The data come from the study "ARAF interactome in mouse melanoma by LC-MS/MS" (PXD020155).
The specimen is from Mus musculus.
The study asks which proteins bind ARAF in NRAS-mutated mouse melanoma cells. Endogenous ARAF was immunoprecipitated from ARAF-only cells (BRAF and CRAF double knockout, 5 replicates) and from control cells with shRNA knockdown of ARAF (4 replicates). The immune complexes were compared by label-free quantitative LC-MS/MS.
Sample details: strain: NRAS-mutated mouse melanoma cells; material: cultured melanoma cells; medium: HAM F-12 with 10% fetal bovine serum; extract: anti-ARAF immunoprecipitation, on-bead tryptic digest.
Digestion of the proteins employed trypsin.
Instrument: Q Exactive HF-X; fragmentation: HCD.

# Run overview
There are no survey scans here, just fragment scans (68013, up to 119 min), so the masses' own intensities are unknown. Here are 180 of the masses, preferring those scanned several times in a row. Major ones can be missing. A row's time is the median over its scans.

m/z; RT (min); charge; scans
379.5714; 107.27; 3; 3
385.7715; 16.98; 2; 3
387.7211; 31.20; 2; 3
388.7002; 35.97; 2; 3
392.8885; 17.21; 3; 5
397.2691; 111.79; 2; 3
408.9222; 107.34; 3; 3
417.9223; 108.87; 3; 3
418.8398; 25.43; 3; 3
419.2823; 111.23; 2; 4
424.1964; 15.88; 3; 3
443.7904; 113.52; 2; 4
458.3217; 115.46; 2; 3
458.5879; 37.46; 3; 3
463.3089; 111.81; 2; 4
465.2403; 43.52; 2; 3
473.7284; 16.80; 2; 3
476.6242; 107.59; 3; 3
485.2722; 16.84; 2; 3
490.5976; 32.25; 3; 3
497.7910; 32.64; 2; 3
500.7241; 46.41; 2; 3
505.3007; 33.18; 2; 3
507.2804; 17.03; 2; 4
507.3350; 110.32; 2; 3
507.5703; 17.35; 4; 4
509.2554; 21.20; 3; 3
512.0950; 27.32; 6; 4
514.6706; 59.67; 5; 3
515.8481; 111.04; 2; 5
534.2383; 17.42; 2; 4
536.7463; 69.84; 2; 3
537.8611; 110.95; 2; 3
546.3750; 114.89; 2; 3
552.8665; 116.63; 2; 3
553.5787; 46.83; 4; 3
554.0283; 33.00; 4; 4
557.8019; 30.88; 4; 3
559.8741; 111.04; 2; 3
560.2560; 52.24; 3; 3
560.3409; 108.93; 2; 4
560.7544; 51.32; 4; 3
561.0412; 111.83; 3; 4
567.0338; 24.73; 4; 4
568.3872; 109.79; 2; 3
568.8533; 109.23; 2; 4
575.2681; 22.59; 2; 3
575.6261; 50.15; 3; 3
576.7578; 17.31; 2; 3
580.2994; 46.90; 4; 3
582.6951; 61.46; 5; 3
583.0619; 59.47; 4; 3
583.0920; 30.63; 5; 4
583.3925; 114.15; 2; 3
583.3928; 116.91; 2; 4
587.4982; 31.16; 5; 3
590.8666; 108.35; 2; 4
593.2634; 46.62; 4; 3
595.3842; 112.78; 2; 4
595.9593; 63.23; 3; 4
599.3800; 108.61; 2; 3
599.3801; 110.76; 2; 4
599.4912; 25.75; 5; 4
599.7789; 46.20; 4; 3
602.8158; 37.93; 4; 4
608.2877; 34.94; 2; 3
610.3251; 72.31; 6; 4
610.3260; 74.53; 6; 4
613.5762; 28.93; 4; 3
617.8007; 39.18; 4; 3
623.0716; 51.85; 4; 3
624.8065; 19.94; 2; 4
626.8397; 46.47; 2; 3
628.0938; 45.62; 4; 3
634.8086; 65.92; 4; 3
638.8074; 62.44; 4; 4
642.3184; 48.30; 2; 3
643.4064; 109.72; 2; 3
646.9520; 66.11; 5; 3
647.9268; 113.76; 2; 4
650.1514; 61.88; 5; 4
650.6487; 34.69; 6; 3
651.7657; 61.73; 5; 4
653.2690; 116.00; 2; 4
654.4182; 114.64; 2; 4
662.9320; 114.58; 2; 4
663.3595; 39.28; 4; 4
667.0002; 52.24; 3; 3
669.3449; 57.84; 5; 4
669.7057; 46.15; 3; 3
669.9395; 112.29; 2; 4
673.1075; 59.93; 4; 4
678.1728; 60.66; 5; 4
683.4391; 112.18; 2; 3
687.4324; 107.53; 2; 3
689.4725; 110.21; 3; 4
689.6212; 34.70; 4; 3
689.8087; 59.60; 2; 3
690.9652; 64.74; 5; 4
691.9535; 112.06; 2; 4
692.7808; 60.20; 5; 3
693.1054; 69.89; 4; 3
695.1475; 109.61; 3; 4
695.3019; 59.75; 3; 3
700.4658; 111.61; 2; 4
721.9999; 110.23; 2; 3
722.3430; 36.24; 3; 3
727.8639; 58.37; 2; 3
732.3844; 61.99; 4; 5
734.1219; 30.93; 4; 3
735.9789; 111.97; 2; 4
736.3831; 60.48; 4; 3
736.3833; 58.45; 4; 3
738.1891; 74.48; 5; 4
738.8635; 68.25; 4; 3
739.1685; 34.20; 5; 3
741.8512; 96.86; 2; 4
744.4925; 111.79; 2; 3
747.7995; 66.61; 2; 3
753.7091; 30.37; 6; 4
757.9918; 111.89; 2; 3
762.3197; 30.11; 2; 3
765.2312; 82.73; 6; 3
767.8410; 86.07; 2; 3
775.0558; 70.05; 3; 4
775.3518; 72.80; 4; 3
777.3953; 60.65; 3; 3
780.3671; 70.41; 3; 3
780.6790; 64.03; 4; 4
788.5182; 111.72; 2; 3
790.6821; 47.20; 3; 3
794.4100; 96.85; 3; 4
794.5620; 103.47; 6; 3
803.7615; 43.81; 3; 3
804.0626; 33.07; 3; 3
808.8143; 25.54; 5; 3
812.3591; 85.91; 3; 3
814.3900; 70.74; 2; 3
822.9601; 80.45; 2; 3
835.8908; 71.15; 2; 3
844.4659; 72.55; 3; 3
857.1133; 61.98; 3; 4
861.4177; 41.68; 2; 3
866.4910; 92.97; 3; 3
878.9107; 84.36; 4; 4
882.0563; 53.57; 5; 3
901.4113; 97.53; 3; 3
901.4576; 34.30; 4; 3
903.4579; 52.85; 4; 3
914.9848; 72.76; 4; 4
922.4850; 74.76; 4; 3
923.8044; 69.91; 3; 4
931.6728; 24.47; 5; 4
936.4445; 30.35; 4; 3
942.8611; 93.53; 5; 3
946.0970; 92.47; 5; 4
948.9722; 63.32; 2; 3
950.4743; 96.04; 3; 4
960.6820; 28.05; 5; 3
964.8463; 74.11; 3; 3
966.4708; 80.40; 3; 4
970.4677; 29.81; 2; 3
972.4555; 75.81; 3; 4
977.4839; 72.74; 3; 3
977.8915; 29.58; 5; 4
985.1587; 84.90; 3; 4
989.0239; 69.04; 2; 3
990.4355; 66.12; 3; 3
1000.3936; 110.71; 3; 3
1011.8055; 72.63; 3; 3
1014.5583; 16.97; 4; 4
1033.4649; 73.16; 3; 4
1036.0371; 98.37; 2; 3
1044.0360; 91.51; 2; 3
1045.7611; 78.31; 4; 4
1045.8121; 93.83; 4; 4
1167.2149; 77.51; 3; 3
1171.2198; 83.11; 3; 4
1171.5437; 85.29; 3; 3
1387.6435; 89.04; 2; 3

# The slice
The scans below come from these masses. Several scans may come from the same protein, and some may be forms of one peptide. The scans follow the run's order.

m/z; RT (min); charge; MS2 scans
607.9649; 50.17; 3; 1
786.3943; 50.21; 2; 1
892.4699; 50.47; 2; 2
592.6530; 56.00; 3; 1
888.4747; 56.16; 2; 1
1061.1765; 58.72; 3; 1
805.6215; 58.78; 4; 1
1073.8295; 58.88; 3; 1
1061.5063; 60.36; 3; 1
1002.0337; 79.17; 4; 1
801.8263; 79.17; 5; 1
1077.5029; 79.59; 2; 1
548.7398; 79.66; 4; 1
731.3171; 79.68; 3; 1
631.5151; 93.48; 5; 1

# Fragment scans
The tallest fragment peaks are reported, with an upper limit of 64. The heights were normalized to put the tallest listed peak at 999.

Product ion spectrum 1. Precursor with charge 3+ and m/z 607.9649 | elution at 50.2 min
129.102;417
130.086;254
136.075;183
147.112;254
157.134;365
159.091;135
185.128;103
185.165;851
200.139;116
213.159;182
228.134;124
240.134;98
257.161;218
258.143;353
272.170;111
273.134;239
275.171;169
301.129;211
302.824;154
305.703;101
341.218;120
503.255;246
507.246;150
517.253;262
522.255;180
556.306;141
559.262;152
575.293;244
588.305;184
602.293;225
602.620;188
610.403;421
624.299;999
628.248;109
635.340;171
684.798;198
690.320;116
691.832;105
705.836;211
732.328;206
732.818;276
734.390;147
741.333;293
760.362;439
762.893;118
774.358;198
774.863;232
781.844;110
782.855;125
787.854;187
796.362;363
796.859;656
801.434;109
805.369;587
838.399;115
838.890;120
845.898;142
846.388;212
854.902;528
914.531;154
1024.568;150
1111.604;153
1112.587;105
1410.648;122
Peptide candidates:
1. IVQLLGQNEVDYHQK, carrying a calcium ion in place of two protons (+37.947 Da) at an undetermined site | 0.90
Protein: Uridine-cytidine kinase 2 (Uck2, Q99PM9)
Fragment annotation:
- y1+, 147.112
- y2+, 275.171
- y4+, 575.293
- y5+, 690.320
- y10++, 628.248
- y11++, 684.798
- y12++, 741.333
- y13++, 805.369
- y14++, 854.902
- b2+, 213.159
- b3+, 341.218
- b12+, 1410.648
- b13++, 774.358
- b14++, 838.399
- y1-H2O+, 129.102
- y1-NH3+, 130.086
- y2-H2O+, 257.161
- y2-NH3+, 258.143
- y12-H2O++, 732.328
- y12-NH3++, 732.818
- y13-H2O++, 796.362
- y13-NH3++, 796.859
- y14-H2O++, 845.898
- y14-NH3++, 846.388
- a2+, 185.165
- precursor-NH3+++, 602.293
- internal-VQ-CO, 200.139
- internal-VQ, 228.134
- internal-YH-CO, 273.134
- internal-YH, 301.129
- immonium Y, 136.075
- b13++ isotope, 774.863

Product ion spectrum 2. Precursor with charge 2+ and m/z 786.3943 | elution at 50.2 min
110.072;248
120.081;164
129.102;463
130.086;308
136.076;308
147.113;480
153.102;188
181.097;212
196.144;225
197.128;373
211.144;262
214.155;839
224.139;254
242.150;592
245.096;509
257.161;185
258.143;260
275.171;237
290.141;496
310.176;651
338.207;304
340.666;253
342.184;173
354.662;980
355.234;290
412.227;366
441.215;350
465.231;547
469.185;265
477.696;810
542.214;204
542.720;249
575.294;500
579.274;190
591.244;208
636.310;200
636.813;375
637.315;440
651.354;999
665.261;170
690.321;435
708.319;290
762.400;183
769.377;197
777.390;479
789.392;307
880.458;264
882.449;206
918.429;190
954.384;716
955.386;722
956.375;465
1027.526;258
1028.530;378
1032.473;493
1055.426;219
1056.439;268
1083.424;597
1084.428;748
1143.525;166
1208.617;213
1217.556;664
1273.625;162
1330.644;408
Relative to scan 1, the neutral mass is about 250.10 Da lighter. The peaks in common include scan 1's y1+, y2+, y4+ and y5+.
Peptide candidates:
1. QLLGQNEVDYHQK | 0.99
Protein: Uridine-cytidine kinase 2 (Uck2, Q99PM9)
Fragment annotation:
- y1+, 147.113
- y2+, 275.171
- y3+, 412.227
- y4+, 575.294
- y5+, 690.321
- y6+, 789.392
- y7+, 918.429
- y8+, 1032.473
- y10+, 1217.556
- y11+, 1330.644
- b2+, 242.150
- b3+, 355.234
- y1-H2O+, 129.102
- y1-NH3+, 130.086
- y2-H2O+, 257.161
- y2-NH3+, 258.143
- b2-H2O+, 224.139
- b3-NH3+, 338.207
- b10-NH3+, 1143.525
- a2+, 214.155
- precursor-H2O++, 777.390
- immonium H, 110.072
- immonium Y, 136.076

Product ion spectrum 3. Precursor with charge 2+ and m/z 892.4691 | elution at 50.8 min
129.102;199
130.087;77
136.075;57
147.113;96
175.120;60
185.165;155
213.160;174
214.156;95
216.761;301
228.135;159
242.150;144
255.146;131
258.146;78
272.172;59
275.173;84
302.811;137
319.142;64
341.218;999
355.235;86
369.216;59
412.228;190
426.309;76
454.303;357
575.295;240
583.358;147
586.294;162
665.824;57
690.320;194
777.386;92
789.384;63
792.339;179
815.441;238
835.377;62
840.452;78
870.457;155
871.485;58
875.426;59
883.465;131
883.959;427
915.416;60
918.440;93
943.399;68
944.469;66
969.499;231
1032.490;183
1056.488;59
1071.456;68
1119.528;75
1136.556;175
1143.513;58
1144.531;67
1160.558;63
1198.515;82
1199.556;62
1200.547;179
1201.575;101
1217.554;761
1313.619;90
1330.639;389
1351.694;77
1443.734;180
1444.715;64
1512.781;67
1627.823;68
Relative to scan 1, the neutral mass is about 37.95 Da lighter. Recurring here: scan 1's b2+, b3+, y1+, y2+, y4+ and y5+. Moved by the same mass, divided by the ion's charge: that scan's y11++ to 665.824.
Peptide candidates:
1. IVQLLGQNEVDYHQK | 0.99
Protein: Uridine-cytidine kinase 2 (Uck2, Q99PM9)
Fragment annotation:
- y1+, 147.113
- y2+, 275.173
- y3+, 412.228
- y4+, 575.295
- y5+, 690.320
- y6+, 789.384
- y7+, 918.440
- y8+, 1032.490
- y10+, 1217.554
- y11+, 1330.639
- y11++, 665.824
- y12+, 1443.734
- b2+, 213.160
- b3+, 341.218
- b4+, 454.303
- y1-H2O+, 129.102
- y1-NH3+, 130.087
- y2-NH3+, 258.146
- y9-NH3+, 1143.513
- y10-H2O+, 1199.556
- y10-NH3+, 1200.547
- y11-NH3+, 1313.619
- y13-H2O++, 777.386
- a2+, 185.165
- a4+, 426.309
- precursor-H2O++, 883.465
- precursor-NH3++, 883.959
- internal-QL-CO, 214.156
- internal-VQ, 228.135
- internal-QL, 242.150
- internal-QLL, 355.235
- immonium Y, 136.075

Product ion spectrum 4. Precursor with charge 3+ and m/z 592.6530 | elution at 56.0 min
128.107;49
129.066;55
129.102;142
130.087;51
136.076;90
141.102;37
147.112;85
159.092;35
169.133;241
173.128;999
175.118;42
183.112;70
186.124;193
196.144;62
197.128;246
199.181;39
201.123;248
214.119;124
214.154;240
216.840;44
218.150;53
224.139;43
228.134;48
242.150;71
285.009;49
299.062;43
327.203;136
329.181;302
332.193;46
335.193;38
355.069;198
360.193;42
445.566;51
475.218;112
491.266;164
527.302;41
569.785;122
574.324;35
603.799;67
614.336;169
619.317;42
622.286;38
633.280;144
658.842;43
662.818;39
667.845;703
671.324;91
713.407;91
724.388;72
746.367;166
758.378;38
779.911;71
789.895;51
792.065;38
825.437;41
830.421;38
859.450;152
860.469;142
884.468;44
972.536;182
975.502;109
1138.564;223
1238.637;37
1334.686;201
Peptide candidates:
1. TVQIPVYDFVSHSRK | 0.99
Protein: Uridine-cytidine kinase 2 (Uck2, Q99PM9)
Fragment annotation:
- y1+, 147.112
- y4+, 527.302
- y5+, 614.336
- y6+, 713.407
- y7+, 860.469
- y8+, 975.502
- y9+, 1138.564
- y9++, 569.785
- y10++, 619.317
- y11+, 1334.686
- y11++, 667.845
- y12++, 724.388
- b2+, 201.123
- b3+, 329.181
- y1-H2O+, 129.102
- y1-NH3+, 130.087
- y11-H2O++, 658.842
- b2-H2O+, 183.112
- a2+, 173.128
- internal-PV-CO, 169.133
- internal-PV, 197.128
- internal-QI-CO, 214.154
- internal-VQ, 228.134
- internal-QI, 242.150
- internal-PVY, 360.193
- internal-PVYD, 475.218
- internal-PVYDF, 622.286
- immonium Y, 136.076

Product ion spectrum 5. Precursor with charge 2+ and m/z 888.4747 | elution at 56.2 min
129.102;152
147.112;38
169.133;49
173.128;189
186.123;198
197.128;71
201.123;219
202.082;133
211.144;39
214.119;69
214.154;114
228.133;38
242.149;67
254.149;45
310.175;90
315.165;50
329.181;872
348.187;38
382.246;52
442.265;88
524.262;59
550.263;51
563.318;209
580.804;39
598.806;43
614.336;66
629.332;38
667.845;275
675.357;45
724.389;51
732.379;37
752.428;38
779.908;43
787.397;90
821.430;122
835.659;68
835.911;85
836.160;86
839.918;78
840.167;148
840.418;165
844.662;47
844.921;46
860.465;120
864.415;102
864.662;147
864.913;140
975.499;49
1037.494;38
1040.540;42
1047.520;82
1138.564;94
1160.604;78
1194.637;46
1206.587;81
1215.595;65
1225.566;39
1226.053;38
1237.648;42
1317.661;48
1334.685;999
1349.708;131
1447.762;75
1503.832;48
Same neutral mass as scan 4, in a different charge state and at about the same time. Recurring here: that scan's y1+, y5+, y7+, y8+, y9+, y11+, y11++ and y12++.
Peptide candidates:
1. TVQIPVYDFVSHSRK | 0.99
Protein: Uridine-cytidine kinase 2 (Uck2, Q99PM9)
Fragment annotation:
- y1+, 147.112
- y5+, 614.336
- y7+, 860.465
- y8+, 975.499
- y9+, 1138.564
- y11+, 1334.685
- y11++, 667.845
- y12+, 1447.762
- y12++, 724.389
- b2+, 201.123
- b3+, 329.181
- b4+, 442.265
- y1-H2O+, 129.102
- y11-NH3+, 1317.661
- y13-NH3++, 779.908
- a2+, 173.128
- internal-PV-CO, 169.133
- internal-PV, 197.128
- internal-IP, 211.144
- internal-QI-CO, 214.154
- internal-VQ, 228.133
- internal-QI, 242.149

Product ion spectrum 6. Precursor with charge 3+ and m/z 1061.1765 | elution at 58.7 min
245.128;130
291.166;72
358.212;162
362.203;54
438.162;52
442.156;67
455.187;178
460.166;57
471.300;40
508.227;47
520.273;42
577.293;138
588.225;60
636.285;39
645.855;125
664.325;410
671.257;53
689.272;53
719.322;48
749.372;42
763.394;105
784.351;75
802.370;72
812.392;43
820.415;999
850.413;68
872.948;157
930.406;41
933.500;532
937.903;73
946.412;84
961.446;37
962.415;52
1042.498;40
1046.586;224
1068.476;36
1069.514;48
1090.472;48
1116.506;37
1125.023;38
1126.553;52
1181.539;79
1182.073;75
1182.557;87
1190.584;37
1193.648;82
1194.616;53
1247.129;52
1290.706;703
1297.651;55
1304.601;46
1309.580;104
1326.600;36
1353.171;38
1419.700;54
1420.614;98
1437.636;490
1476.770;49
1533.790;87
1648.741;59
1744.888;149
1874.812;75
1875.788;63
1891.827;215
Peptide candidates:
1. AGDSEQTLQNHQQPNGGEPFLIGVSGGTASGK | 0.99
Protein: Uridine-cytidine kinase 2 (Uck2, Q99PM9)
Fragment annotation:
- y3+, 291.166
- y4+, 362.203
- y6+, 520.273
- y7+, 577.293
- y8+, 664.325
- y9+, 763.394
- y10+, 820.415
- y11+, 933.500
- y12+, 1046.586
- y13+, 1193.648
- y14+, 1290.706
- y14++, 645.855
- y16+, 1476.770
- y17+, 1533.790
- y19+, 1744.888
- y19++, 872.948
- y23++, 1126.553
- y24++, 1190.584
- y25++, 1247.129
- y26++, 1297.651
- b5+, 460.166
- b6+, 588.225
- b7+, 689.272
- b9+, 930.406
- b12+, 1309.580
- b13+, 1437.636
- b13++, 719.322
- b15+, 1648.741
- b18+, 1891.827
- b18++, 946.412
- b20++, 1068.476
- b21++, 1125.023
- y24-NH3++, 1182.073
- y27-NH3++, 1353.171
- b5-H2O+, 442.156
- b7-H2O+, 671.257
- b8-H2O+, 784.351
- b13-NH3+, 1420.614
- b18-NH3++, 937.903
- b21-NH3++, 1116.506
- internal-PF, 245.128
- internal-PFL, 358.212
- internal-PNGGE, 455.187
- internal-PFLI, 471.300
- internal-QNHQ, 508.227

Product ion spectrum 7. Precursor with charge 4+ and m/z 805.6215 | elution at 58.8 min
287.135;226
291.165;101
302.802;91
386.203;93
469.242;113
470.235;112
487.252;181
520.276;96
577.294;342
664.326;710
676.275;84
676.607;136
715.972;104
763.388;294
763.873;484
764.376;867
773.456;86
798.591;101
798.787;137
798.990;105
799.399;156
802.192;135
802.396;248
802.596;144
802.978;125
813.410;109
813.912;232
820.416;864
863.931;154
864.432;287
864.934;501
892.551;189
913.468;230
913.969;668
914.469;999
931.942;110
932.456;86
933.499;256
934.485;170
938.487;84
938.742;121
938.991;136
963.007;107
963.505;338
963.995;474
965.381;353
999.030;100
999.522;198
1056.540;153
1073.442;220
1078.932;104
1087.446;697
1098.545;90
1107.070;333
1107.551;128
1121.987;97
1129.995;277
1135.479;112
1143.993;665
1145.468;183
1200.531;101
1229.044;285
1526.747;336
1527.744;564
Peptide candidates:
1. AGDSEQTLQNHQQPNGGEPFLIGVSGGTASGK with a calcium ion in place of two protons (+37.947 Da); the site is not settled | 0.40
Protein: Uridine-cytidine kinase 2 (Uck2, Q99PM9), if the peptide is right
Fragment annotation:
- y3+, 291.165
- y6+, 520.276
- y7+, 577.294
- y8+, 664.326
- y9+, 763.388
- y10+, 820.416
- y11+, 933.499
- b18++, 965.381
- b20++, 1087.446
- b21++, 1143.993
- b22++, 1200.531
- b23++, 1229.044
- y10-H2O+, 802.396
- y19-NH3++, 864.432
- b20-NH3++, 1078.932
- b21-NH3++, 1135.479
- internal-GGTA, 287.135
- internal-EPFL, 487.252
- y19-NH3++ isotope, 864.934

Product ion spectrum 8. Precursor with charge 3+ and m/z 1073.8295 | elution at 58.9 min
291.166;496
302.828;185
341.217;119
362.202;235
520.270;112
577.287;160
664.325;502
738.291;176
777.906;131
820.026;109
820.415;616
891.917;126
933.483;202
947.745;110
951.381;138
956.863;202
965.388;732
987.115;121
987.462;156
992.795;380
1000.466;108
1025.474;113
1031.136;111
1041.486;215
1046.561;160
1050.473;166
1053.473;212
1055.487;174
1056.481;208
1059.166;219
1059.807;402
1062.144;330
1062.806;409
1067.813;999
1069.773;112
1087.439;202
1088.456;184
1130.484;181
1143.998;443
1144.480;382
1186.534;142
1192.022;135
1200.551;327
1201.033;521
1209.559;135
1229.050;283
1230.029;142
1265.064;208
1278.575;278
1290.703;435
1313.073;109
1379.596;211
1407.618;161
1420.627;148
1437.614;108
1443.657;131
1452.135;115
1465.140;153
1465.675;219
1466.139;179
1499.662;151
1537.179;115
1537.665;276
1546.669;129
Peptide candidates:
1. AGDSEQTLQNHQQPNGGEPFLIGVSGGTASGK + a potassium ion in place of a proton (+37.956 Da) (site open) | 0.40
Protein: Uridine-cytidine kinase 2 (Uck2, Q99PM9), if the peptide is right
Fragment annotation:
- y3+, 291.166
- y4+, 362.202
- y6+, 520.270
- y7+, 577.287
- y8+, 664.325
- y10+, 820.415
- y11+, 933.483
- y14+, 1290.703
- y19++, 891.917
- y24++, 1209.559
- y29+++, 992.795
- y30+++, 1031.136
- b13+, 1437.614
- b18++, 965.388
- b20++, 1087.439
- b21++, 1143.998
- b23++, 1229.050
- b24++, 1278.575
- b29++, 1465.140
- b31++, 1537.179
- y24-NH3++, 1201.033
- b18-NH3++, 956.863
- b22-NH3++, 1192.022
- b25-H2O++, 1313.073
- b30-H2O++, 1499.662
- precursor-H2O+++, 1067.813

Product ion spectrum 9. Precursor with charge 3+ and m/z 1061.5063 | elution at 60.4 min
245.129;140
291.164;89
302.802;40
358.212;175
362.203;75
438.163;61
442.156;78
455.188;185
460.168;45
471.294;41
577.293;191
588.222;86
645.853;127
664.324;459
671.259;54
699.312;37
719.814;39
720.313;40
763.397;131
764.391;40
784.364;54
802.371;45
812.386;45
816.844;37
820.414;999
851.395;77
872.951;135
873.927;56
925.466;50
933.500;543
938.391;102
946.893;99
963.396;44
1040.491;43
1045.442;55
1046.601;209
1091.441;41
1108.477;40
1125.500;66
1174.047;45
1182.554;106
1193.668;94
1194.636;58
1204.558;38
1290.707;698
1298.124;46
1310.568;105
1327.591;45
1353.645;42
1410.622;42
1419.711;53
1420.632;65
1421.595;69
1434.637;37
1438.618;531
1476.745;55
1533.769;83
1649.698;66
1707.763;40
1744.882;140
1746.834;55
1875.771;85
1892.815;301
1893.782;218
Compared with scan 6, this peptide measures about 0.99 Da heavier. The peaks in common include that scan's y12+, y13+, y14+, y14++, y16+, y17+, y19+ and y19++. Shifted by that mass, divided by the ion's charge: that scan's b12+ to 1310.568, b13+ to 1438.618, b13++ to 719.814, b15+ to 1649.698, b18+ to 1892.815.
Peptide candidates:
1. AGDSEQTLQN(+0.98)HQQPNGGEPFLIGVSGGTASGK | 0.85
2. AGDSEQTLQ(+0.98)NHQQPNGGEPFLIGVSGGTASGK | 0.15
Protein: Uridine-cytidine kinase 2 (Uck2, Q99PM9)
Fragment annotation for the first candidate:
- y3+, 291.164
- y4+, 362.203
- y7+, 577.293
- y8+, 664.324
- y9+, 763.397
- y10+, 820.414
- y11+, 933.500
- y12+, 1046.601
- y13+, 1193.668
- y14+, 1290.707
- y14++, 645.853
- y16+, 1476.745
- y17+, 1533.769
- y19+, 1744.882
- y19++, 872.951
- y26++, 1298.124
- b5+, 460.168
- b6+, 588.222
- b8+, 802.371
- b10+, 1045.442
- b12+, 1310.568
- b13+, 1438.618
- b13++, 719.814
- b15+, 1649.698
- b18+, 1892.815
- b18++, 946.893
- b21++, 1125.500
- y24-NH3++, 1182.554
- y27-NH3++, 1353.645
- b5-H2O+, 442.156
- b7-H2O+, 671.259
- b13-H2O+, 1420.632
- b13-NH3+, 1421.595
- b15-NH3++, 816.844
- b18-NH3+, 1875.771
- b18-NH3++, 938.391
- a13+, 1410.622
- internal-PF, 245.129
- internal-PFL, 358.212
- internal-PNGGE, 455.188
- internal-PFLI, 471.294
- b13++ isotope, 720.313

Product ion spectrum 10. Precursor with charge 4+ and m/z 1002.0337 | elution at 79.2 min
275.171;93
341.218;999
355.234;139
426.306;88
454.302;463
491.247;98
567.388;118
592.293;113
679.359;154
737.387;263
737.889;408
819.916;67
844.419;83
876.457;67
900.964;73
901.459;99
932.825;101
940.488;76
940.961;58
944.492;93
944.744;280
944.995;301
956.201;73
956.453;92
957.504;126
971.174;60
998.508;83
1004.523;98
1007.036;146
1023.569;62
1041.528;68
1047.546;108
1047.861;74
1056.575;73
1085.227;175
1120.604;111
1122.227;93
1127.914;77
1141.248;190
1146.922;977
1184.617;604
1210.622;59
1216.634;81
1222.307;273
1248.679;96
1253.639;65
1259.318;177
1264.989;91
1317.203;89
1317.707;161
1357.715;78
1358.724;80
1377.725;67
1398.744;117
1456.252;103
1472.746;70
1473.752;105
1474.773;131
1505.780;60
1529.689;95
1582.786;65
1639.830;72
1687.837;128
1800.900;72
Compared with scan 3, the neutral mass is about 2221.18 Da heavier. The peaks in common include that scan's b3+, b4+ and y2+.
Peptide candidates:
1. IVQLLGQNEVDYHQKQVVILSQDSFYRVLTSEQK | 0.99
Protein: Uridine-cytidine kinase 2 (Uck2, Q99PM9)
Fragment annotation:
- y2+, 275.171
- y4+, 491.247
- y5+, 592.293
- y11+, 1357.715
- y11++, 679.359
- y12+, 1472.746
- y14+, 1687.837
- y14++, 844.419
- y15+, 1800.900
- y15++, 900.964
- y16++, 957.504
- y17++, 1007.036
- y18++, 1056.575
- y19++, 1120.604
- y21++, 1248.679
- y22++, 1317.203
- y23++, 1398.744
- y23+++, 932.825
- y24++, 1456.252
- y24+++, 971.174
- y25++, 1505.780
- y27+++, 1085.227
- y28+++, 1127.914
- y29+++, 1146.922
- y30+++, 1184.617
- y31+++, 1222.307
- y32+++, 1264.989
- b3+, 341.218
- b4+, 454.302
- b5+, 567.388
- y10-NH3+, 1253.639
- y13-H2O+, 1582.786
- a4+, 426.306
- internal-QLL, 355.234
- y15++ isotope, 901.459
- y22++ isotope, 1317.707
- y11+ isotope, 1358.724
- y12+ isotope, 1473.752

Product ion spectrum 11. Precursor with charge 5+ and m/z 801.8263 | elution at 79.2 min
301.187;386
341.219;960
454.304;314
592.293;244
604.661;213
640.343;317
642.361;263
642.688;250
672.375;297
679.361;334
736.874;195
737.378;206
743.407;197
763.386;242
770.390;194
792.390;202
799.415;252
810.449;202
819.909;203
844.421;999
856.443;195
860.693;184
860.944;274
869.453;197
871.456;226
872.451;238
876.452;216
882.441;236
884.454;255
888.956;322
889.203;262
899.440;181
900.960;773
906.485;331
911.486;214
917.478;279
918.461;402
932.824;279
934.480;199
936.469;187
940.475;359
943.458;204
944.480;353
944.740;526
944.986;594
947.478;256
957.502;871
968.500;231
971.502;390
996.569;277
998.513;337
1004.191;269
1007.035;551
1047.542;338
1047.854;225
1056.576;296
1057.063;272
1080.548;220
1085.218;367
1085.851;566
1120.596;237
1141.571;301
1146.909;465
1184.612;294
Same neutral mass as scan 10, at another charge and at about the same time. Recurring here: that scan's y16++, y17++, y18++, y19++, y23+++, y27+++, y29+++ and y30+++.
Peptide candidates:
1. IVQLLGQNEVDYHQKQVVILSQDSFYRVLTSEQK | 0.90
Protein: Uridine-cytidine kinase 2 (Uck2, Q99PM9)
Fragment annotation:
- y5+, 592.293
- y11++, 679.361
- y12++, 736.874
- y14++, 844.421
- y15++, 900.960
- y16++, 957.502
- y17++, 1007.035
- y18++, 1056.576
- y19++, 1120.596
- y23+++, 932.824
- y25+++, 1004.191
- y27+++, 1085.218
- y29+++, 1146.909
- y30+++, 1184.612
- b3+, 341.219
- b4+, 454.304
- b16++, 947.478
- y13-NH3++, 792.390
- y17-NH3++, 998.513
- y12++ isotope, 737.378

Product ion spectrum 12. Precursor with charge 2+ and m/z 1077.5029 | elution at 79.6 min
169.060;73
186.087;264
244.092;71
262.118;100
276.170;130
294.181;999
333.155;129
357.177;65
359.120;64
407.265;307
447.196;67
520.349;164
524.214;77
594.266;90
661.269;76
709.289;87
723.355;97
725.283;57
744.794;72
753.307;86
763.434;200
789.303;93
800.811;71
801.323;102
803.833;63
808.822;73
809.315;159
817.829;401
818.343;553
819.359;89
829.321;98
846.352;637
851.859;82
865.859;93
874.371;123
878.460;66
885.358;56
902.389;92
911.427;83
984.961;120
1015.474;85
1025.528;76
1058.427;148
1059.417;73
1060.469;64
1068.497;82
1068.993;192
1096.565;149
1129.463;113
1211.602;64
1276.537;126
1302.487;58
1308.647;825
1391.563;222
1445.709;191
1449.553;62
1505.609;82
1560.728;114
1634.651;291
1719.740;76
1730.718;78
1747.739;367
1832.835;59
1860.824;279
Peptide candidates:
1. GQFNFDHPDAFDNELIFK | 0.99
Protein: Uridine-cytidine kinase 2 (Uck2, Q99PM9)
Fragment annotation:
- y2+, 294.181
- y3+, 407.265
- y4+, 520.349
- y6+, 763.434
- y7+, 878.460
- y8+, 1025.528
- y9+, 1096.565
- y10+, 1211.602
- y11+, 1308.647
- y12+, 1445.709
- y12++, 723.355
- y13+, 1560.728
- y15++, 911.427
- y16++, 984.961
- b2+, 186.087
- b3+, 333.155
- b4+, 447.196
- b5+, 594.266
- b6+, 709.289
- b7+, 846.352
- b9+, 1058.427
- b10+, 1129.463
- b11+, 1276.537
- b12+, 1391.563
- b13+, 1505.609
- b13++, 753.307
- b14+, 1634.651
- b14++, 817.829
- b15+, 1747.739
- b15++, 874.371
- b16+, 1860.824
- y2-H2O+, 276.170
- b2-NH3+, 169.060
- b7-NH3+, 829.321
- b13-NH3++, 744.794
- b14-H2O++, 808.822
- b14-NH3++, 809.315
- b15-NH3+, 1730.718
- b15-NH3++, 865.859
- a15+, 1719.740
- precursor-H2O++, 1068.497
- precursor-NH3++, 1068.993
- internal-NE, 244.092
- internal-FN, 262.118
- internal-NEL, 357.177
- internal-DNE, 359.120
- internal-FNFD, 524.214

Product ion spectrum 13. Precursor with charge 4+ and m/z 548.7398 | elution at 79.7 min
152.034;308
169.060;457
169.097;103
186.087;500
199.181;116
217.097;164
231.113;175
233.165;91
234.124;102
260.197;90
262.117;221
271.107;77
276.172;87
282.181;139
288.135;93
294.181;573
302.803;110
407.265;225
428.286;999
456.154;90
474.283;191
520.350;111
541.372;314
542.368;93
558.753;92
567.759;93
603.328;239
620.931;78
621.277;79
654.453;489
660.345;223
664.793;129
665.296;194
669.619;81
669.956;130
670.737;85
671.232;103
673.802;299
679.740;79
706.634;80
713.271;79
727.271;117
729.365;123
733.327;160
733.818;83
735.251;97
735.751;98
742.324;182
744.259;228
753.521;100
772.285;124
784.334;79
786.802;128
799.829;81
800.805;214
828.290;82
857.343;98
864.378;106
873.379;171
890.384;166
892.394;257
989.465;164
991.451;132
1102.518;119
Against scan 12, the neutral mass is about 37.94 Da heavier. Shared peaks include that scan's b2+, y2+, y3+ and y4+. Moved by the same mass, divided by the ion's charge: that scan's b13++ to 772.285, y12++ to 742.324.
Peptide candidates:
1. GQFNFDHPDAFDNELIFK + a calcium ion in place of two protons (+37.947 Da) (site open) | 0.90
Protein: Uridine-cytidine kinase 2 (Uck2, Q99PM9)
Fragment annotation:
- y2+, 294.181
- y3+, 407.265
- y4+, 520.350
- y11++, 673.802
- y12++, 742.324
- y14++, 873.379
- y16+++, 669.619
- b2+, 186.087
- b13++, 772.285
- y2-H2O+, 276.172
- y11-H2O++, 664.793
- y11-NH3++, 665.296
- y12-H2O++, 733.327
- y12-NH3++, 733.818
- y14-H2O++, 864.378
- b2-NH3+, 169.060
- b14-NH3++, 828.290
- y16+++ isotope, 669.956

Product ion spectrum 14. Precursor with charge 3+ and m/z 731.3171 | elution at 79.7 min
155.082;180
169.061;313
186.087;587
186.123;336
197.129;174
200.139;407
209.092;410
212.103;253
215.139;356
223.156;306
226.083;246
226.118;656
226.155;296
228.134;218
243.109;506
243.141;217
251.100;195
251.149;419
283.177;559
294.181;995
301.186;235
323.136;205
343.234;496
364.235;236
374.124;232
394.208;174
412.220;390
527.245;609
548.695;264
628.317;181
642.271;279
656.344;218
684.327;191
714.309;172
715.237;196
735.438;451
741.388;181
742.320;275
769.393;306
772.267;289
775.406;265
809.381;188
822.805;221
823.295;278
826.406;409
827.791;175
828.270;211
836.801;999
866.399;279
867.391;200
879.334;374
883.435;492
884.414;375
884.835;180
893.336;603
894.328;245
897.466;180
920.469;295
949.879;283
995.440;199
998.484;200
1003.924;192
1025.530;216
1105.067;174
Peptide candidates:
1. GQFNFDHPDAFDNELIFK with a calcium ion in place of two protons (+37.947 Da); the site is not settled | 0.35
Protein: Uridine-cytidine kinase 2 (Uck2, Q99PM9), if the peptide is right
Fragment annotation:
- y2+, 294.181
- y8+, 1025.530
- y12++, 742.320
- y16++, 1003.924
- b2+, 186.087
- b9++, 548.695
- b13++, 772.267
- b14++, 836.801
- b15++, 893.336
- b16++, 949.879
- b2-NH3+, 169.061
- b14-H2O++, 827.791
- b15-NH3++, 884.835

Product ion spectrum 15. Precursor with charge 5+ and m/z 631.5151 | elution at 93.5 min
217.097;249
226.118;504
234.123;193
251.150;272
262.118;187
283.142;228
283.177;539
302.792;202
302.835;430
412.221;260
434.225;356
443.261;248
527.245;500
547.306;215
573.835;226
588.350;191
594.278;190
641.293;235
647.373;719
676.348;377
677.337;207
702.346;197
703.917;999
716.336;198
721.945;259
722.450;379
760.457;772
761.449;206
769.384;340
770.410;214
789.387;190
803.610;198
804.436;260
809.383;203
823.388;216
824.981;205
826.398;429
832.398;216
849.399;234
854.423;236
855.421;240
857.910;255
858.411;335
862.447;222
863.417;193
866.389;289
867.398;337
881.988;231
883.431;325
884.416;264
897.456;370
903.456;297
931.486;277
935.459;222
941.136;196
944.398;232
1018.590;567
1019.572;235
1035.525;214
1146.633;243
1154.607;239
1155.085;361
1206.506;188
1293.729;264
Peptide candidates:
1. GQFNFDHPDAFDNELIFKTLKEITEGK | 0.99
Protein: Uridine-cytidine kinase 2 (Uck2, Q99PM9)
Fragment annotation:
- y4+, 434.225
- y5+, 547.306
- y6+, 676.348
- y7+, 804.436
- y9+, 1018.590
- y10++, 573.835
- y11+, 1293.729
- y11++, 647.373
- y12++, 703.917
- y13++, 760.457
- y14++, 824.981
- y15++, 881.988
- y20++, 1154.607
- b5+, 594.278
- b24+++, 941.136

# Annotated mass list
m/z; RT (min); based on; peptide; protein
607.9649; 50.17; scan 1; IVQLLGQNEVDYHQK and a calcium ion in place of two protons (+37.947 Da), position not fixed by the fragments; Uck2
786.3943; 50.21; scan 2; QLLGQNEVDYHQK; Uck2
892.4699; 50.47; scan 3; IVQLLGQNEVDYHQK; Uck2
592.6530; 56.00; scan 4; TVQIPVYDFVSHSRK; Uck2
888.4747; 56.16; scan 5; TVQIPVYDFVSHSRK; Uck2
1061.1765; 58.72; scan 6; AGDSEQTLQNHQQPNGGEPFLIGVSGGTASGK; Uck2
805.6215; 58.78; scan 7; AGDSEQTLQNHQQPNGGEPFLIGVSGGTASGK plus a calcium ion in place of two protons (+37.947 Da), site not determined (only a guess); Uck2, if the peptide is right
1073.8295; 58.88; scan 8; AGDSEQTLQNHQQPNGGEPFLIGVSGGTASGK with a potassium ion in place of a proton (+37.956 Da) (unlocalised) (only a guess); Uck2, if the peptide is right
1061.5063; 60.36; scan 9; AGDSEQTLQN(+0.98)HQQPNGGEPFLIGVSGGTASGK (site uncertain); Uck2
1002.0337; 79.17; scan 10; IVQLLGQNEVDYHQKQVVILSQDSFYRVLTSEQK; Uck2
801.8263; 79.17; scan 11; IVQLLGQNEVDYHQKQVVILSQDSFYRVLTSEQK; Uck2
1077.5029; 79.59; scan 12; GQFNFDHPDAFDNELIFK; Uck2
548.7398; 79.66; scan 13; GQFNFDHPDAFDNELIFK with a calcium ion in place of two protons (+37.947 Da); the site is not settled; Uck2
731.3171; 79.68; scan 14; GQFNFDHPDAFDNELIFK and a calcium ion in place of two protons (+37.947 Da), position not fixed by the fragments (only a guess); Uck2, if the peptide is right
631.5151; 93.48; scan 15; GQFNFDHPDAFDNELIFKTLKEITEGK; Uck2

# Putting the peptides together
- Scans 1, 2, 3, 4, 5, 6, 9, 10, 11, 12, 13 and 15: 7 peptides of Uridine-cytidine kinase 2 (Uck2, Q99PM9). These scans cover residues 2-33, 40-73 and 79-120 of its 261 residues. Scans 7, 8 and 14 may belong here too.